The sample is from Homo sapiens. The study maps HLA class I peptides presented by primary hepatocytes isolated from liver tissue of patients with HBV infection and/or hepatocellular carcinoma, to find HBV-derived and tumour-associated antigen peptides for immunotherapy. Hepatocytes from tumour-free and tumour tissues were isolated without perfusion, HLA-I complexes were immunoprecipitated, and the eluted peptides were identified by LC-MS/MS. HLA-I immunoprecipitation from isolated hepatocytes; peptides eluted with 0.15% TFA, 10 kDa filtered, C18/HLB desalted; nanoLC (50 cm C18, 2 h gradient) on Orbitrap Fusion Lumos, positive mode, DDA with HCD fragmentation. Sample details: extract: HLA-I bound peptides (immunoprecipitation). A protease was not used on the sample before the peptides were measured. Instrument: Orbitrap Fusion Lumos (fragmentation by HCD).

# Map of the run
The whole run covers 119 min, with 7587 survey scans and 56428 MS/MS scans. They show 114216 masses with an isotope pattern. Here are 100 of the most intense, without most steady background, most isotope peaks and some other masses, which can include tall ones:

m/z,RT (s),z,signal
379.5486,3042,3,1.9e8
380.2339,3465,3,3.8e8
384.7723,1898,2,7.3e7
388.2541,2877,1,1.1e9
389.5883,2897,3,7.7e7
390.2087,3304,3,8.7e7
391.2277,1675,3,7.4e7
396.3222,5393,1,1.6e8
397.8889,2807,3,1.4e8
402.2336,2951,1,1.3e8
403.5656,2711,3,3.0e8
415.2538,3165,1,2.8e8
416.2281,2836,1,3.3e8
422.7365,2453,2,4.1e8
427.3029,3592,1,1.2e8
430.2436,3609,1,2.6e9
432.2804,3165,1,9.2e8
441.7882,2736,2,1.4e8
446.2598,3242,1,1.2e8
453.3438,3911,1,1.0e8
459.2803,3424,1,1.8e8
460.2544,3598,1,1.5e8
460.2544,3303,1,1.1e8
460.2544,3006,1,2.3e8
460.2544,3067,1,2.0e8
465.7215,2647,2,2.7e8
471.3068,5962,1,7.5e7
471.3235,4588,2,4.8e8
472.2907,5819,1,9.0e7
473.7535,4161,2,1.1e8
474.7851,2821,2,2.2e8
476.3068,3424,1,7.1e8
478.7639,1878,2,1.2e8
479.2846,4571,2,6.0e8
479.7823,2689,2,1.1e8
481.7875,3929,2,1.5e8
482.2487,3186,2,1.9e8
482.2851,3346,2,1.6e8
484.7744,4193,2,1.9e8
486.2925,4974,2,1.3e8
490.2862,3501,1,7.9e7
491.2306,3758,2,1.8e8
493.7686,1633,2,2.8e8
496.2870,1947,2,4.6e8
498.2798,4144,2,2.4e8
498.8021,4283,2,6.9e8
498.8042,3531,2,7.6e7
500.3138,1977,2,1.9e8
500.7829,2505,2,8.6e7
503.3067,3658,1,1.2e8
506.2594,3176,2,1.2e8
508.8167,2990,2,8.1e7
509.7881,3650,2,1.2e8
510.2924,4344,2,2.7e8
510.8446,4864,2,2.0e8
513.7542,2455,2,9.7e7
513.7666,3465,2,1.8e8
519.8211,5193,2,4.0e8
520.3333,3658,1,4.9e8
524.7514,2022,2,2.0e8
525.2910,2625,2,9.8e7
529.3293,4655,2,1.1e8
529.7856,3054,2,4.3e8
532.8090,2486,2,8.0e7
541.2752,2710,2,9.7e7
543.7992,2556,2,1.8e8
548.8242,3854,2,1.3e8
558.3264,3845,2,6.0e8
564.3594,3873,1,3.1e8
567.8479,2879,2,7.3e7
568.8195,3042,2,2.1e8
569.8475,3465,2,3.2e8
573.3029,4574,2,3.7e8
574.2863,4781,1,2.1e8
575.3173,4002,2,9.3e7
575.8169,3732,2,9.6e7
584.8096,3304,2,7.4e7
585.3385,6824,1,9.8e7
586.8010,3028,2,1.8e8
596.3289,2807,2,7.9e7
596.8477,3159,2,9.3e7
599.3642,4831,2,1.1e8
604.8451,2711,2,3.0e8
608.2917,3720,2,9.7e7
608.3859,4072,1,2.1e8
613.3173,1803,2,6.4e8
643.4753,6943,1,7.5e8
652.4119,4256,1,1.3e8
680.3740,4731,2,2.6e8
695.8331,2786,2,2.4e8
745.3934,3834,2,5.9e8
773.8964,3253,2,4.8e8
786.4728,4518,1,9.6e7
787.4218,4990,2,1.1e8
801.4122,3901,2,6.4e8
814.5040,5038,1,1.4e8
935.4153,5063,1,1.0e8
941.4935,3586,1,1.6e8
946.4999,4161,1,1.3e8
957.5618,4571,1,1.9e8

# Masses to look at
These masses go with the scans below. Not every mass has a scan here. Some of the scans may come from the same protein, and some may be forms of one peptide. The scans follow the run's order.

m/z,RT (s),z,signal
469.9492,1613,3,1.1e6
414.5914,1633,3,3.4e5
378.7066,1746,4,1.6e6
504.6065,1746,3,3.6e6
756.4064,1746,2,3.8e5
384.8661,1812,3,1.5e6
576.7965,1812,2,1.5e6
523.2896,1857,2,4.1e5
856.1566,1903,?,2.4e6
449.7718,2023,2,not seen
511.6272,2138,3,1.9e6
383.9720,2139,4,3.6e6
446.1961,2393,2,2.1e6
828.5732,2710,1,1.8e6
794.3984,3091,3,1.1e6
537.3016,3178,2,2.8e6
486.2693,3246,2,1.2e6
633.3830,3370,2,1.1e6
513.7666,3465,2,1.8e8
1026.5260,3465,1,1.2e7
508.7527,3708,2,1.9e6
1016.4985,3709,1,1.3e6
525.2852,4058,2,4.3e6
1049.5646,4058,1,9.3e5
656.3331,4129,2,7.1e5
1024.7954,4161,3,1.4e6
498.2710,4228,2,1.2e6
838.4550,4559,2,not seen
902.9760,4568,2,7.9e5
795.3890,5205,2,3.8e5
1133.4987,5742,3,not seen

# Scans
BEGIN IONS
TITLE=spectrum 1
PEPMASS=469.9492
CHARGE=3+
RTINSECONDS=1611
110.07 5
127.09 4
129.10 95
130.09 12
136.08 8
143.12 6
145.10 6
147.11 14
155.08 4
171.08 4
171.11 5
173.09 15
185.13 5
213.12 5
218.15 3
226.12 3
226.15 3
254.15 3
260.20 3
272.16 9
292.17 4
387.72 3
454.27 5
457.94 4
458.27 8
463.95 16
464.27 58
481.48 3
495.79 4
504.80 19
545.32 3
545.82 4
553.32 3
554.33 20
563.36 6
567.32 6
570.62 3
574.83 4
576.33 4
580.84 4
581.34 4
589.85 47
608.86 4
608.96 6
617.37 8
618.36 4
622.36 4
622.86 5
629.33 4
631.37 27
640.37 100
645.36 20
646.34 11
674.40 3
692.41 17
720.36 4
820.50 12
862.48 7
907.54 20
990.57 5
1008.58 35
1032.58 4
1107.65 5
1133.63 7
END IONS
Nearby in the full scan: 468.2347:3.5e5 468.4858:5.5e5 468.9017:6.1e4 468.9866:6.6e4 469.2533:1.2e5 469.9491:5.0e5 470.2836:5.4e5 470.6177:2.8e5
Putative IDs:
1. KTAVTSKERFLK - 0.99
Assigned peaks: 129.10 y1-H2O; 130.09 y1-NH3; 143.12 int(AV-CO); 145.10 int(TA-CO); 147.11 y1; 155.08 int(TA-H2O); 171.11 int(AV); 173.09 int(TA); 213.12 b2-NH3; 254.15 int(TAV-H2O); 260.20 y2; 272.16 int(TAV); 454.27 y7++; 463.95 precursor-H2O+++; 464.27 precursor-NH3+++; 495.79 y8-H2O++; 504.80 y8++; 545.32 y9-H2O++; 545.82 y9-NH3++; 554.33 y9++; 563.36 y4; 574.83 b10++; 580.84 y10-H2O++; 581.34 y10-NH3++; 589.85 y10++; 622.36 b11-H2O++; 622.86 b11-NH3++; 631.37 b11++; 640.37 y11++; 674.40 y5-H2O; 692.41 y5; 820.50 y6; 907.54 y7; 990.57 y8-H2O; 1008.58 y8; 1107.65 y9

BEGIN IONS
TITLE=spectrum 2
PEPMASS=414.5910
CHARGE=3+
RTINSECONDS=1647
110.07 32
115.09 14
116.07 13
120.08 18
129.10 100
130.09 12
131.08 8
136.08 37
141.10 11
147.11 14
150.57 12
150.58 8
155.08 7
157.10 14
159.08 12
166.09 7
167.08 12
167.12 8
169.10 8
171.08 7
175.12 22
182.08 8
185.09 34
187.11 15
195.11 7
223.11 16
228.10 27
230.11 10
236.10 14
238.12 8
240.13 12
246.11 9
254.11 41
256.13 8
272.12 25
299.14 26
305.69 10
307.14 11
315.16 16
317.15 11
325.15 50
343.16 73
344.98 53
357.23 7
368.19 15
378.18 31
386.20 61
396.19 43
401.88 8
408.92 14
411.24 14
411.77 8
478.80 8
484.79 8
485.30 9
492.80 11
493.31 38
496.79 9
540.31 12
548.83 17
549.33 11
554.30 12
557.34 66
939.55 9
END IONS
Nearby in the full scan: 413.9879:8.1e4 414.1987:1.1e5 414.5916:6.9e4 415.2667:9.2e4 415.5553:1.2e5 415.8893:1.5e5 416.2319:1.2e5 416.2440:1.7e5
Putative IDs: none found

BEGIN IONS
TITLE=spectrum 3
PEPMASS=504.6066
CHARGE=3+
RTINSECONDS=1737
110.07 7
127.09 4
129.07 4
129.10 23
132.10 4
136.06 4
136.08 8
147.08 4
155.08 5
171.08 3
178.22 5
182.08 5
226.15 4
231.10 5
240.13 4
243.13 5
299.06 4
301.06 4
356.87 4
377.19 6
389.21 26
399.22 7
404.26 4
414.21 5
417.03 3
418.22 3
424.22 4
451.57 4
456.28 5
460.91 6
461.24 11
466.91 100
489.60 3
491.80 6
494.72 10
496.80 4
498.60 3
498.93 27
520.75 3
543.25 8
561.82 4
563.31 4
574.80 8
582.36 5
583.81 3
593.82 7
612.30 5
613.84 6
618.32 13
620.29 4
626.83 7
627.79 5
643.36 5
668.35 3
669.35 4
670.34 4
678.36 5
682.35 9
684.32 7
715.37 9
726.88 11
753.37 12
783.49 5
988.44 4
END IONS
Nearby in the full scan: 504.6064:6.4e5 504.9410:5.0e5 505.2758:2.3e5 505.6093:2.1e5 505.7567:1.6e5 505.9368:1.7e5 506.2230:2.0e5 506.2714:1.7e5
Putative IDs:
1. REQLNRPRDSQL - 0.99
Assigned peaks: 132.10 y1; 243.13 y2-NH3; 399.22 b6++; 414.21 b3; 498.60 precursor-H2O+++; 498.93 precursor-NH3+++; 574.80 b9-NH3++; 613.84 y10++; 618.32 y5; 626.83 b10++; 669.35 y11-H2O++; 678.36 y11++; 682.35 b11-NH3++; 715.37 y6

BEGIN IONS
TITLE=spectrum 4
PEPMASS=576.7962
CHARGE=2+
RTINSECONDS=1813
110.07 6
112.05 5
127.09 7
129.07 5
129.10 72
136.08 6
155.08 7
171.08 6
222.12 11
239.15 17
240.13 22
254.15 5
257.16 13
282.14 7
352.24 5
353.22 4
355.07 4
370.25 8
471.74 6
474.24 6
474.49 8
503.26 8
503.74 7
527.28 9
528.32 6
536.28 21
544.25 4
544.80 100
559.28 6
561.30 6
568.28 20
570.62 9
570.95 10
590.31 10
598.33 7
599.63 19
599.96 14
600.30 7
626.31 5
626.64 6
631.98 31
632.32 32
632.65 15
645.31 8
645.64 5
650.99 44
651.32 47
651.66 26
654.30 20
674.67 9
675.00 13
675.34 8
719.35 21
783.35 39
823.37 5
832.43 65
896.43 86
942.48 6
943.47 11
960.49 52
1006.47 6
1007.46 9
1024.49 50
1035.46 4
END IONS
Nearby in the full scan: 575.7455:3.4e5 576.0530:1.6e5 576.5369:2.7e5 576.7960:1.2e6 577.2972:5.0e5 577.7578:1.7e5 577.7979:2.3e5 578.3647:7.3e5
Putative IDs:
1. KQIENARM(ox)F - 0.99
Assigned peaks: 239.15 b2-H2O; 240.13 b2-NH3; 257.16 b2; 352.24 b3-H2O; 353.22 b3-NH3; 370.25 b3; 544.80 precursor-CH4SO++; 568.28 precursor-NH3++; 590.31 y5-CH4SO; 654.30 y5; 719.35 y6-CH4SO; 783.35 y6; 832.43 y7-CH4SO; 896.43 y7; 960.49 y8-CH4SO; 1006.47 y8-H2O; 1007.46 y8-NH3; 1024.49 y8

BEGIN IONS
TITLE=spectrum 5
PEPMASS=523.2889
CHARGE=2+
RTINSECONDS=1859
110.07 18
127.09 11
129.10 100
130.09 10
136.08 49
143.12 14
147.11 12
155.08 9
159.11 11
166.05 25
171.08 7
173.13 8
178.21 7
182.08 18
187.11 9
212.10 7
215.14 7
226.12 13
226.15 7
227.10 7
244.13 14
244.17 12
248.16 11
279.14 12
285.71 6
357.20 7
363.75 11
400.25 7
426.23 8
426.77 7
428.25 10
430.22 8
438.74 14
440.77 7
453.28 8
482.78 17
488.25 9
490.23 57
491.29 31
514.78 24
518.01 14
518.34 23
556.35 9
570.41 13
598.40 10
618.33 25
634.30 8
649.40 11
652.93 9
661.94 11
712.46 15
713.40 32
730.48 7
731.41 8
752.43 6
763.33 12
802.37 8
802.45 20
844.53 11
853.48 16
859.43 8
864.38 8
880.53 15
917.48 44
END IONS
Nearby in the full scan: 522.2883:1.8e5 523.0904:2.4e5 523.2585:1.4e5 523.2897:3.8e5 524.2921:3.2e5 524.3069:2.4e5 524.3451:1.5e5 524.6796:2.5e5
Putative IDs:
1. KDAIKPNLM(ox) - 0.99
Assigned peaks: 166.05 y1; 215.14 y2-CH4SO; 226.12 b2-H2O; 227.10 b2-NH3; 244.13 b2; 279.14 y2; 400.25 a4; 426.23 y4-CH4SO; 428.25 b4; 440.77 b8++; 453.28 int(IKPN); 490.23 y4; 491.29 precursor-CH4SO++; 514.78 precursor-NH3++; 556.35 b5; 618.33 y5; 731.41 y6; 802.45 y7; 853.48 y8-CH4SO; 880.53 b8; 917.48 y8

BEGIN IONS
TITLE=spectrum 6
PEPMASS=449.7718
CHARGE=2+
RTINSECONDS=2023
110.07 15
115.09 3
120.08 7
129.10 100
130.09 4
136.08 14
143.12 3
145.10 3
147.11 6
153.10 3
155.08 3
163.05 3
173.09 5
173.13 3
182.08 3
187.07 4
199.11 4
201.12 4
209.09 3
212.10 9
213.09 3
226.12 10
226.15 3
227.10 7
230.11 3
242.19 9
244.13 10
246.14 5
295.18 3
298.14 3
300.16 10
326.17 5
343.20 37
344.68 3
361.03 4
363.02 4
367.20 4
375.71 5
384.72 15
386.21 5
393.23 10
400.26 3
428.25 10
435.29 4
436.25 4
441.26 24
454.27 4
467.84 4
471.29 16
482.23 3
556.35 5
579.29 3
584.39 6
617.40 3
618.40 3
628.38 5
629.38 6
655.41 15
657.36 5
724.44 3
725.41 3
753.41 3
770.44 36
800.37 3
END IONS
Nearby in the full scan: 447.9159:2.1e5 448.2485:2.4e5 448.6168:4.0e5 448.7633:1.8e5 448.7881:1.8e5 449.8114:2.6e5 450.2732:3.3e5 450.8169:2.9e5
Relative to scan 5, the neutral mass is about 147.03 Da lighter. The peaks in common include that scan's b2, b4 and b5. Moved by the same mass: scan 5's y4 to 343.20 (y3 here), y5 to 471.29 (y4 here), y7 to 655.41 (y6 here), y8 to 770.44 (y7 here).
Putative IDs:
1. KDAIKPNL - 0.99
Assigned peaks: 226.12 b2-H2O; 227.10 b2-NH3; 244.13 b2; 246.14 y2; 298.14 b3-NH3; 300.16 int(DAI); 326.17 y3-NH3; 343.20 y3; 375.71 b7-NH3++; 400.26 a4; 428.25 b4; 441.26 precursor-NH3++; 454.27 y4-NH3; 471.29 y4; 556.35 b5; 655.41 y6; 753.41 y7-NH3; 770.44 y7

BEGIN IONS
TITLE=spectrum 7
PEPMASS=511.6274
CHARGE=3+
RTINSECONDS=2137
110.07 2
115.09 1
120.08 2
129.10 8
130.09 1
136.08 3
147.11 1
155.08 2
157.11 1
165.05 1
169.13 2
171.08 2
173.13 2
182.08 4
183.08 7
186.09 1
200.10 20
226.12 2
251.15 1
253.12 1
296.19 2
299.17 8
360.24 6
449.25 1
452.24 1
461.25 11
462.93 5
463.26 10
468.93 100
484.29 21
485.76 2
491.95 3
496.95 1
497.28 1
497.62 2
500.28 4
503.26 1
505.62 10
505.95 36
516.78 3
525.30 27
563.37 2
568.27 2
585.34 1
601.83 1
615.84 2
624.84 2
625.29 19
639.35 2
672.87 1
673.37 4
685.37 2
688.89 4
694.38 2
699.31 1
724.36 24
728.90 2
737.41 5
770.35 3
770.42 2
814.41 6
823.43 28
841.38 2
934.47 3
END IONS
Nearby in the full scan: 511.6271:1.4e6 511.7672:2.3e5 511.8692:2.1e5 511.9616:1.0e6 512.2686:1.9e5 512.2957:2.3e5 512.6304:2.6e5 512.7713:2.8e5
Putative IDs:
1. RVLDTNDRFLRK - 0.99
Assigned peaks: 120.08 b2-NH3++; 129.10 y1-H2O; 130.09 y1-NH3; 147.11 y1; 360.24 y5++; 484.29 b4; 485.76 b8++; 505.62 precursor-H2O+++; 505.95 precursor-NH3+++; 516.78 y8-NH3++; 525.30 y8++; 563.37 y4; 585.34 b5; 615.84 b10++; 639.35 y10++; 685.37 b11-NH3++; 688.89 y11++; 814.41 b7

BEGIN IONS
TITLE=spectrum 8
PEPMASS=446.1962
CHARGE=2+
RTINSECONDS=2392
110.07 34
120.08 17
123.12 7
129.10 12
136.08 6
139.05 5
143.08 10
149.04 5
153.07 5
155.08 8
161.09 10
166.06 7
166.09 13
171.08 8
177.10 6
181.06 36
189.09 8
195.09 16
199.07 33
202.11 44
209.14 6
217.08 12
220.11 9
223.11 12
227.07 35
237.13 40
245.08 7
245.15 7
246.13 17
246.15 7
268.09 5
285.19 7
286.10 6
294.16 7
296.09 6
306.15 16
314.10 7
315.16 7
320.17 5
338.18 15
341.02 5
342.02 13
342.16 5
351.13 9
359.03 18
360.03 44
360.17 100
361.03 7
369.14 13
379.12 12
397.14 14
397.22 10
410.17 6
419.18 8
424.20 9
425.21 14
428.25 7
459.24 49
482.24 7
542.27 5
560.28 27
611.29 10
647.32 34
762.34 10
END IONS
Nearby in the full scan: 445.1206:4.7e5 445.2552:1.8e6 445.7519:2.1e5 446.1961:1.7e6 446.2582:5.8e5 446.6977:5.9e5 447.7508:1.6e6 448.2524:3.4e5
Putative IDs:
1. EDSTVHGF - 0.99
Assigned peaks: 110.07 immonium H; 120.08 immonium F; 166.09 y1; 217.08 a2; 223.11 y2; 227.07 b2-H2O; 245.08 b2; 294.16 int(VHG); 314.10 b3-H2O; 315.16 y6-H2O++; 320.17 int(TVH-H2O); 338.18 int(TVH); 342.16 y3-H2O; 360.17 y3; 425.21 int(STVH); 459.24 y4; 542.27 y5-H2O; 560.28 y5; 647.32 y6; 762.34 y7

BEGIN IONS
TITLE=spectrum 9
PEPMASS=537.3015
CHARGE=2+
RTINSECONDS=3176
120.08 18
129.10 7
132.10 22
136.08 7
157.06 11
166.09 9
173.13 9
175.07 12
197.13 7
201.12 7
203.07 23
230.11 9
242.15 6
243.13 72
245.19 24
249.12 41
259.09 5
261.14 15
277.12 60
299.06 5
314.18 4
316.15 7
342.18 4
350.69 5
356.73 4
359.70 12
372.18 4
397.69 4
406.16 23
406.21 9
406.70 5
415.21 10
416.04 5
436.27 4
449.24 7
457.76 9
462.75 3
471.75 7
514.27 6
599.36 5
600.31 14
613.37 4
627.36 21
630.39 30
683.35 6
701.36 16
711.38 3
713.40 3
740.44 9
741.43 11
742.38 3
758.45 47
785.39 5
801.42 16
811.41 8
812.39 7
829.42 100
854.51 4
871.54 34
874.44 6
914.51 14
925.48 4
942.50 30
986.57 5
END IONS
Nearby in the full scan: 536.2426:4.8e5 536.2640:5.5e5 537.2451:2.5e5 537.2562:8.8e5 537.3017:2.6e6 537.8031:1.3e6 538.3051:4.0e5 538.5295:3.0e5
Putative IDs:
1. SDLQRTQLL - 0.99
Assigned peaks: 132.10 y1; 175.07 a2; 203.07 b2; 230.11 int(TQ); 242.15 int(LQ); 245.19 y2; 316.15 b3; 342.18 b6-H2O++; 406.21 b7-H2O++; 406.70 b7-NH3++; 415.21 b7++; 436.27 y7++; 462.75 b8-H2O++; 471.75 b8++; 514.27 int(QRTQ); 600.31 b5; 613.37 y5-NH3; 630.39 y5; 683.35 b6-H2O; 701.36 b6; 740.44 y6-H2O; 741.43 y6-NH3; 758.45 y6; 801.42 a7; 811.41 b7-H2O; 812.39 b7-NH3; 829.42 b7; 854.51 y7-NH3; 871.54 y7; 914.51 a8; 925.48 b8-NH3; 942.50 b8; 986.57 y8

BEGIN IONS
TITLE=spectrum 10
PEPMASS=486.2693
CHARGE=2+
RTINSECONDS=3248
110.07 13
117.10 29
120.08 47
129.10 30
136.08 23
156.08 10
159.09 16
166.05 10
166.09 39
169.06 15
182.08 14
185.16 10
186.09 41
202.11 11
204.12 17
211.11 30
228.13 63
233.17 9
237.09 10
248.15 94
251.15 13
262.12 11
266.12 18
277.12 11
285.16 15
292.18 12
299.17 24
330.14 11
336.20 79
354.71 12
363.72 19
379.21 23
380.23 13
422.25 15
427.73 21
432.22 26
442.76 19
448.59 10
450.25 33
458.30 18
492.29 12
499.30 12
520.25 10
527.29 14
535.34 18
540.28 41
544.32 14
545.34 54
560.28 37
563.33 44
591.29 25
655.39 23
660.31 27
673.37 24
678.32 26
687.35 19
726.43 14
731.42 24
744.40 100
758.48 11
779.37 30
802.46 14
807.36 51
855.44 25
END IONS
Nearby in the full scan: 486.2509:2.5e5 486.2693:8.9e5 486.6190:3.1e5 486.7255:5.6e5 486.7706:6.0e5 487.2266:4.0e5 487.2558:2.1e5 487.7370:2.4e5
Putative IDs:
1. VQALGAHLY - 0.99
Assigned peaks: 110.07 immonium H; 136.08 immonium Y; 182.08 y1; 211.11 b2-NH3; 228.13 b2; 266.12 int(GAH); 299.17 b3; 379.21 int(LGAH); 432.22 y3; 560.28 y5; 673.37 y6; 744.40 y7; 855.44 y8-NH3

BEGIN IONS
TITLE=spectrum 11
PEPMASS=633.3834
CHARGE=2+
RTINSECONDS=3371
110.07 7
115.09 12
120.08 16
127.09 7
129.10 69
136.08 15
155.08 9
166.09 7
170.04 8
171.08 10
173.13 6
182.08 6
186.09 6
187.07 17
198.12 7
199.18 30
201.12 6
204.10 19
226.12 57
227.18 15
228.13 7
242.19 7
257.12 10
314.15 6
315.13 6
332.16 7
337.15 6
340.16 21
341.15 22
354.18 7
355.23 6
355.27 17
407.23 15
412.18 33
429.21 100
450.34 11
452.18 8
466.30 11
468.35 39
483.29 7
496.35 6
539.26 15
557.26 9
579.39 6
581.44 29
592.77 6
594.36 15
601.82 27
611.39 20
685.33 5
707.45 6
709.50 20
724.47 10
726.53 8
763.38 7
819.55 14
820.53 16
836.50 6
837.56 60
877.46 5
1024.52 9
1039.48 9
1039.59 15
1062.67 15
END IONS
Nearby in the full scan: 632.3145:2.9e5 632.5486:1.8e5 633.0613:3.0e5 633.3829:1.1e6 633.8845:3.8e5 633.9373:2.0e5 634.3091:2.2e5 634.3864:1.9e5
Putative IDs:
1. LLKLIQQPQNA - 0.99
Assigned peaks: 186.09 y2-H2O; 187.07 y2-NH3; 198.12 int(QP-CO); 199.18 a2; 204.10 y2; 226.12 int(QP); 227.18 b2; 242.19 int(LK); 257.12 int(QQ); 314.15 y3-H2O; 315.13 y3-NH3; 332.16 y3; 340.16 int(PQN); 354.18 int(QQP); 355.23 int(LIQ); 355.27 b3; 412.18 y4-NH3; 429.21 y4; 450.34 b4-H2O; 468.35 b4; 483.29 int(LIQQ); 557.26 y5; 581.44 b5; 685.33 y6; 709.50 b6; 819.55 b7-H2O; 820.53 b7-NH3; 837.56 b7; 1039.59 y9; 1062.67 b9

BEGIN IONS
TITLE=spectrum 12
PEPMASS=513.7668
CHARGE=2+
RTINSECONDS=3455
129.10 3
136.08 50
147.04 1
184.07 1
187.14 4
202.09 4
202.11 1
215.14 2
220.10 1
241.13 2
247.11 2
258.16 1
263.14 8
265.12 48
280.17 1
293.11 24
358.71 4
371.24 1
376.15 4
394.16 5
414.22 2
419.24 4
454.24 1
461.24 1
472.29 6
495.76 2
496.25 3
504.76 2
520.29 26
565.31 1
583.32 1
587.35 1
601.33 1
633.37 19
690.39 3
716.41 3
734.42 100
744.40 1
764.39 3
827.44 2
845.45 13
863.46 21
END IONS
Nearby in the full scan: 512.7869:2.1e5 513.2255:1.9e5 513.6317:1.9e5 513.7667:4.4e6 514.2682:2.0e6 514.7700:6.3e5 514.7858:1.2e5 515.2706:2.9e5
Putative IDs:
1. YETLTRPF - 0.99
Assigned peaks: 136.08 immonium Y; 187.14 int(TL-CO); 215.14 int(TL); 258.16 int(TR); 263.14 y2; 265.12 a2; 293.11 b2; 358.71 y6-H2O++; 371.24 int(LTR); 376.15 b3-H2O; 394.16 b3; 419.24 y3; 472.29 int(TLTR); 504.76 precursor-H2O++; 520.29 y4; 633.37 y5; 716.41 y6-H2O; 734.42 y6; 764.39 b6; 845.45 y7-H2O; 863.46 y7

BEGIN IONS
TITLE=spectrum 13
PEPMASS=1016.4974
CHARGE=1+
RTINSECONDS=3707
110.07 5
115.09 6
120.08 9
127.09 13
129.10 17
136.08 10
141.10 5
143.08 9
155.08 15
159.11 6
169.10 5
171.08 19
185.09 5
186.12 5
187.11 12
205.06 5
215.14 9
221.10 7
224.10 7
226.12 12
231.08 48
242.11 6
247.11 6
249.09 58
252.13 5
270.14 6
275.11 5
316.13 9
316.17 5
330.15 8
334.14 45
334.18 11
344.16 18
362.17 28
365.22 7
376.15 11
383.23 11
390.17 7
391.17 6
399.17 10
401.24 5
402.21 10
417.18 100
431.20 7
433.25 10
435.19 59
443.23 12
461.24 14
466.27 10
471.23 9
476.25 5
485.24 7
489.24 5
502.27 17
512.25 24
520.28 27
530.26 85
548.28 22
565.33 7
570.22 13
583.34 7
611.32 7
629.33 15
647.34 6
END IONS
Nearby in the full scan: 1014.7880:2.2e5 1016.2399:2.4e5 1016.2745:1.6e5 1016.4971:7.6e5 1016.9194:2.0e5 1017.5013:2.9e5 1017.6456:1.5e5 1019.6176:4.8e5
Putative IDs:
1. SVM(ox)TLVSTY - 0.99
Assigned peaks: 136.08 immonium Y; 159.11 a2; 187.11 b2; 270.14 b3-CH4SO; 334.14 b3; 344.16 int(M(ox)TL-H2O); 362.17 int(M(ox)TL); 401.24 int(TLVS); 417.18 b4-H2O; 435.19 b4; 461.24 int(VM(ox)TL); 520.28 a5; 530.26 b5-H2O; 548.28 b5; 583.34 b6-CH4SO; 629.33 b6-H2O; 647.34 b6

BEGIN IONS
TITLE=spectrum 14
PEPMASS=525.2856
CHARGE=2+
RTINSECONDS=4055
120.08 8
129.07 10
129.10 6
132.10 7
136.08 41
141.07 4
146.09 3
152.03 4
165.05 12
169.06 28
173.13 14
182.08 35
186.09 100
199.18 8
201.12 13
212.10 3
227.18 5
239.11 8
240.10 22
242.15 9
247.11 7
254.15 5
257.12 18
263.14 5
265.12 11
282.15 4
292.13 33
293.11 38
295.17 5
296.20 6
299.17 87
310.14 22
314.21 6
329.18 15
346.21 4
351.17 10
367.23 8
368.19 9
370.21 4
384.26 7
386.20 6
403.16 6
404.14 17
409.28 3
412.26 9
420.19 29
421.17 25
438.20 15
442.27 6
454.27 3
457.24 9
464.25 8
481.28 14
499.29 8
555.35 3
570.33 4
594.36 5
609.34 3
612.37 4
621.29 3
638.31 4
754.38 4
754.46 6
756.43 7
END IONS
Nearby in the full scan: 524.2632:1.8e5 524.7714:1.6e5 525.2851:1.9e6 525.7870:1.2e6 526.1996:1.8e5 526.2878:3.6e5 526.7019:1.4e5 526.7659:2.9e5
Putative IDs:
1. GQLISIQQY - 0.99
Assigned peaks: 136.08 immonium Y; 169.06 b2-NH3; 173.13 int(IS-CO); 182.08 y1; 186.09 b2; 199.18 int(LI-CO); 201.12 int(IS); 227.18 int(LI); 242.15 int(QL); 257.12 int(QQ); 282.15 b3-NH3; 292.13 y2-H2O; 293.11 y2-NH3; 296.20 int(LIS-H2O); 299.17 b3; 310.14 y2; 314.21 int(LIS); 329.18 int(SIQ); 370.21 int(IQQ); 384.26 a4; 412.26 b4; 420.19 y3-H2O; 421.17 y3-NH3; 438.20 y3; 442.27 int(QLIS); 457.24 int(SIQQ); 481.28 b5-H2O; 499.29 b5; 594.36 b6-H2O; 612.37 b6; 621.29 y5-NH3; 638.31 y5

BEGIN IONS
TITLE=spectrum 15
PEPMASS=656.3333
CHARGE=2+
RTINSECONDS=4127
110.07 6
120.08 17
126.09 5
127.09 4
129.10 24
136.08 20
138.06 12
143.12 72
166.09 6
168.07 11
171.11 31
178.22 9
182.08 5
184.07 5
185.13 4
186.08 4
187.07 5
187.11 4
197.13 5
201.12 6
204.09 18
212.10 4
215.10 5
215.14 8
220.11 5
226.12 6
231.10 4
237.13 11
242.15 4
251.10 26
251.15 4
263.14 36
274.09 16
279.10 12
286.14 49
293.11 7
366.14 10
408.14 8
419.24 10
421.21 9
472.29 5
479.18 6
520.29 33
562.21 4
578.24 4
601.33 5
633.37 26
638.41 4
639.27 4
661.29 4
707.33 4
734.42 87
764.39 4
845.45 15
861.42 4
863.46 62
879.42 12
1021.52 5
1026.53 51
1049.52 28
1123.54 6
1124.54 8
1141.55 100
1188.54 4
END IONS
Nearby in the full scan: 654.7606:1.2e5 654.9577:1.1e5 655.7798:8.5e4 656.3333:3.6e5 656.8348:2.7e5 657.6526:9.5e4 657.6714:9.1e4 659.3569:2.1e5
Compared with scan 12, the neutral mass is about 285.13 Da heavier. The peaks in common include scan 12's y2, y3, y4, y5, y6 and y7. Moved by the same mass: scan 12's b2 to 578.24 (b5 here), b6 to 1049.52 (b9 here).
Putative IDs:
1. AVDYETLTRPF - 0.99
Assigned peaks: 120.08 immonium F; 136.08 immonium Y; 143.12 a2; 166.09 y1; 171.11 b2; 187.11 int(VD-CO); 197.13 int(TL-H2O); 215.10 int(VD); 215.14 int(TL); 231.10 int(ET); 251.10 int(DY-CO); 263.14 y2; 279.10 int(DY); 286.14 b3; 293.11 int(YE); 408.14 int(DYE); 419.24 y3; 472.29 int(TLTR); 520.29 y4; 578.24 b5; 633.37 y5; 661.29 b6-H2O; 734.42 y6; 845.45 y7-H2O; 863.46 y7; 1021.52 a9; 1026.53 y8; 1049.52 b9; 1123.54 y9-H2O; 1124.54 y9-H2O 13C; 1141.55 y9

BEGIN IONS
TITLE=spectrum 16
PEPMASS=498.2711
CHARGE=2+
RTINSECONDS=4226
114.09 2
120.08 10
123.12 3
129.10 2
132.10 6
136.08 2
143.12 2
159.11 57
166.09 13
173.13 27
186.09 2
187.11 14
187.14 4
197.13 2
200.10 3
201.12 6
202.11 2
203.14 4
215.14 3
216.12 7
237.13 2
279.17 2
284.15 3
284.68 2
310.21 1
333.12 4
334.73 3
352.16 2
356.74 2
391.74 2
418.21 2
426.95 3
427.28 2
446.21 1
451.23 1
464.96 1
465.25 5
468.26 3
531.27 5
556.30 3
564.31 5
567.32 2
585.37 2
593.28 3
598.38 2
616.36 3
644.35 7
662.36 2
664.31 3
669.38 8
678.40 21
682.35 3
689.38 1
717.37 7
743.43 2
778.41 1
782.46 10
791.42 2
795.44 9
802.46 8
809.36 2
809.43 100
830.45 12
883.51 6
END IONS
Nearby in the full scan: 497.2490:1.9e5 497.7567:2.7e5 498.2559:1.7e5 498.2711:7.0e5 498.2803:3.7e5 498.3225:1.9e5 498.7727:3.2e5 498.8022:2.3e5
Putative IDs:
1. SVMGRVSLF - 0.99
Assigned peaks: 120.08 immonium F; 159.11 a2; 166.09 y1; 173.13 int(SL-CO); 187.11 b2; 201.12 int(SL); 279.17 y2; 531.27 b5; 678.40 y6; 689.38 a7; 717.37 b7; 791.42 y7-H2O; 802.46 a8; 809.43 y7; 830.45 b8

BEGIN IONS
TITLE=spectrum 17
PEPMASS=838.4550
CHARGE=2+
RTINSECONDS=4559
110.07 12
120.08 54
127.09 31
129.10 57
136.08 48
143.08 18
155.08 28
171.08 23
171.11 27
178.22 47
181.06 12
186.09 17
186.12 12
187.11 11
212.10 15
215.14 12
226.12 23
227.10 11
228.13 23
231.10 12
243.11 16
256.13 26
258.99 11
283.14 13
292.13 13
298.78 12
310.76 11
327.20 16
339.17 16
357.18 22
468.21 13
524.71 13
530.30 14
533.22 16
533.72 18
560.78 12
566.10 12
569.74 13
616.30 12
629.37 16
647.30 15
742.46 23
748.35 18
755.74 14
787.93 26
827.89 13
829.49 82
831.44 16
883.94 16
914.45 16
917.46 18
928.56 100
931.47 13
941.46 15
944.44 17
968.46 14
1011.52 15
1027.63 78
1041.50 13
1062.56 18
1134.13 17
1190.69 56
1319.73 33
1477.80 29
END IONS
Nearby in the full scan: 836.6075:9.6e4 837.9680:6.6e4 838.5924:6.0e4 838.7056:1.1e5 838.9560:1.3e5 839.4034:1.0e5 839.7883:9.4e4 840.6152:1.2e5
Putative IDs:
1. TPGTEYVVSIVALNGR - 0.99
Assigned peaks: 127.09 int(PG-CO); 136.08 immonium Y; 155.08 int(PG); 171.11 a2; 187.11 int(VS); 228.13 a3; 231.10 int(TE); 256.13 b3; 339.17 b4-H2O; 357.18 b4; 468.21 b5-H2O; 530.30 y5; 629.37 y6; 647.30 int(PGTEYV); 742.46 y7; 748.35 b7; 787.93 y15++; 829.49 y8; 928.56 y9; 1027.63 y10; 1190.69 y11; 1319.73 y12; 1477.80 y14

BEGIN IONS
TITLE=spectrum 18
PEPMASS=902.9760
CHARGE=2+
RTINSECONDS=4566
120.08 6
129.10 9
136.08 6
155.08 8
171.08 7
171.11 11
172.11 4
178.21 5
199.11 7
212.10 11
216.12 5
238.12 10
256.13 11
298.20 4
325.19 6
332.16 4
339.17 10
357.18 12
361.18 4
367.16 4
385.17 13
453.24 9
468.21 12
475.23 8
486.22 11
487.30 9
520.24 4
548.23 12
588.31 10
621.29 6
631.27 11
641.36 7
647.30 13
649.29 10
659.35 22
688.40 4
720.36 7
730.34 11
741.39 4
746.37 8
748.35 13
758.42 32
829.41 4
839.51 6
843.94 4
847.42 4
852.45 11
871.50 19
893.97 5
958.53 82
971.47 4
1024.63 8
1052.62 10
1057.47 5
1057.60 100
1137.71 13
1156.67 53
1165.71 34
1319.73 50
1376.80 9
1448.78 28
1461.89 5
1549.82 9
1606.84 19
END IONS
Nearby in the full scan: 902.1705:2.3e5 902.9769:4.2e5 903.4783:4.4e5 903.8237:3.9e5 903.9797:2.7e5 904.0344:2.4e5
Compared with scan 17, the neutral mass is about 129.04 Da heavier. The peaks in common include that scan's b3, b4 and b7. Shifted by that mass: scan 17's y5 to 659.35 (y6 here), y6 to 758.42 (y7 here), y7 to 871.50 (y8 here), y8 to 958.53 (y9 here), y9 to 1057.60 (y10 here).
Putative IDs:
1. TPGTEYVVSIVALNGRE - 0.99
Assigned peaks: 136.08 immonium Y; 155.08 int(PG); 171.11 a2; 199.11 b2; 238.12 b3-H2O; 256.13 b3; 339.17 b4-H2O; 357.18 b4; 361.18 y3; 385.17 int(PGTE); 468.21 b5-H2O; 475.23 y4; 486.22 b5; 548.23 int(PGTEY); 588.31 y5; 621.29 a6; 631.27 b6-H2O; 647.30 int(PGTEYV); 649.29 b6; 659.35 y6; 720.36 a7; 730.34 b7-H2O; 741.39 y7-NH3; 748.35 b7; 758.42 y7; 829.41 b8-H2O; 843.94 y16-NH3++; 847.42 b8; 852.45 y16++; 871.50 y8; 893.97 precursor-H2O++; 958.53 y9; 1057.60 y10; 1156.67 y11; 1319.73 y12; 1448.78 y13; 1549.82 y14; 1606.84 y15
Likely interfering peptide: LGRVTIAQGGVLPNIQAV (2+), giving 641.36 y6; 839.51 b8; 1052.62 b11; 1165.71 b12; 1376.80 b14

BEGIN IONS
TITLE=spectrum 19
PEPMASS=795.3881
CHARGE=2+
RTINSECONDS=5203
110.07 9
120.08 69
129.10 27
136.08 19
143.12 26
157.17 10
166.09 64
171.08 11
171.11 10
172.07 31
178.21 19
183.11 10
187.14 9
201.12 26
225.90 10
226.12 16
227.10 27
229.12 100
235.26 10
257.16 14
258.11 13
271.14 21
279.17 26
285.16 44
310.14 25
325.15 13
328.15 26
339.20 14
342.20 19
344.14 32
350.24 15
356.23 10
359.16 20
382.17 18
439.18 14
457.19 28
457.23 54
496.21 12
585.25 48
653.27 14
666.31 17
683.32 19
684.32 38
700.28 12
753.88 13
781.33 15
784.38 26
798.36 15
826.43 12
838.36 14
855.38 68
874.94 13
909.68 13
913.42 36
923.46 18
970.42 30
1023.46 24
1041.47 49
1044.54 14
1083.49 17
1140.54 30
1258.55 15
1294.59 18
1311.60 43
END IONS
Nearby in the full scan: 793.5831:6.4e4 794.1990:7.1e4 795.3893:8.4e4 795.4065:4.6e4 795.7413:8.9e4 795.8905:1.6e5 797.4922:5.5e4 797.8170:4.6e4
Putative IDs:
1. IDLDPETEQVNGLF - 0.99
Assigned peaks: 120.08 immonium F; 166.09 y1; 201.12 a2; 229.12 b2; 271.14 int(VNG); 279.17 y2; 285.16 int(NGL); 310.14 int(PET-H2O); 328.15 int(PET); 342.20 b3; 344.14 int(DLD); 359.16 int(TEQ); 457.19 int(PETE); 457.23 b4; 585.25 int(PETEQ); 683.32 b6; 684.32 int(PETEQV); 784.38 b7; 913.42 b8; 1023.46 b9-H2O; 1041.47 b9; 1140.54 b10; 1294.59 b12-NH3; 1311.60 b12

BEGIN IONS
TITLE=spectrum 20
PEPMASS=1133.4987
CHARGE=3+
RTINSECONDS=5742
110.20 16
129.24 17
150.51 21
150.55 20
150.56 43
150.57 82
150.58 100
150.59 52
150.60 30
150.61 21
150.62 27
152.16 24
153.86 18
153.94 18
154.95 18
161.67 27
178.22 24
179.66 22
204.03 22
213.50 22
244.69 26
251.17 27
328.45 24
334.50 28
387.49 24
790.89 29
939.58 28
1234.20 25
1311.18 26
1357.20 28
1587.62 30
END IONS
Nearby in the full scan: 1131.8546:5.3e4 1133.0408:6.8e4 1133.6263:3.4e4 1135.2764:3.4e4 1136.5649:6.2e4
Putative IDs: none found

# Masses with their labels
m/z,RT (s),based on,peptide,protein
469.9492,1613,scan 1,KTAVTSKERFLK,RDH16
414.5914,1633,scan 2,unlabelled,-
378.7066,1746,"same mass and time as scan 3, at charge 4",REQLNRPRDSQL,MRPS34
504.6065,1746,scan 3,REQLNRPRDSQL,MRPS34
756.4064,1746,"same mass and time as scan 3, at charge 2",REQLNRPRDSQL,MRPS34
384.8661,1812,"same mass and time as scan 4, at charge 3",KQIENARM(ox)F,MTHFD1
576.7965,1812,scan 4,KQIENARM(ox)F,MTHFD1
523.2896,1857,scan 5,KDAIKPNLM(ox),MTHFD1 (or a close relative)
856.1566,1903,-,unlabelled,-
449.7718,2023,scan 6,KDAIKPNL,MTHFD1 (or a close relative)
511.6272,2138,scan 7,RVLDTNDRFLRK,MTHFD1 (or a close relative)
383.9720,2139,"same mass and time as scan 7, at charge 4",RVLDTNDRFLRK,MTHFD1 (or a close relative)
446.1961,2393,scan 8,EDSTVHGF,MTHFD1
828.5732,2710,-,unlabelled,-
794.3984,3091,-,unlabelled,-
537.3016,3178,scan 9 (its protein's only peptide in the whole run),SDLQRTQLL,ASXL1 (rests on one peptide)
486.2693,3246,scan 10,VQALGAHLY,MTHFD1
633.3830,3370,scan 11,LLKLIQQPQNA,ABAT
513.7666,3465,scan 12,YETLTRPF,MRPS34
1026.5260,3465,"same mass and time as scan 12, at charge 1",YETLTRPF,MRPS34
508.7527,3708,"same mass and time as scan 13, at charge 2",SVM(ox)TLVSTY,SSR3
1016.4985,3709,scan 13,SVM(ox)TLVSTY,SSR3
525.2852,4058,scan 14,GQLISIQQY,FN1
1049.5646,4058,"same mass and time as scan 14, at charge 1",GQLISIQQY,FN1
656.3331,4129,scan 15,AVDYETLTRPF,MRPS34
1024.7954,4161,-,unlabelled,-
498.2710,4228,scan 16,SVMGRVSLF,RDH16
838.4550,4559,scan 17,TPGTEYVVSIVALNGR,FN1
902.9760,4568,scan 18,TPGTEYVVSIVALNGRE,FN1
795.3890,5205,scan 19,IDLDPETEQVNGLF,MTHFD1
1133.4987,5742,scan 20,unlabelled,-

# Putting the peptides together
- Scans 1 and 16: 2 peptides of Retinol dehydrogenase 16 (RDH16, O75452). These scans cover residues 164-172 and 210-221 of its 317 residues.
- Scans 3, 12 and 15: 3 peptides of Small ribosomal subunit protein mS34 (MRPS34, P82930). These scans cover residues 22-33 and 35-45 of its 218 residues.
- Scans 4, 5, 6, 7, 8, 10 and 19: 7 peptides of C-1-tetrahydrofolate synthase, cytoplasmic (MTHFD1, P11586). These scans cover residues 90-97, 394-402, 532-543, 616-624, 740-748 and 922-935 of its 935 residues. 3 of the peptides could also come from a close relative.
- Scans 14, 17 and 18: 3 peptides of Fibronectin (FN1, P02751). These scans cover residues 679-687 and 1510-1526 of its 2477 residues.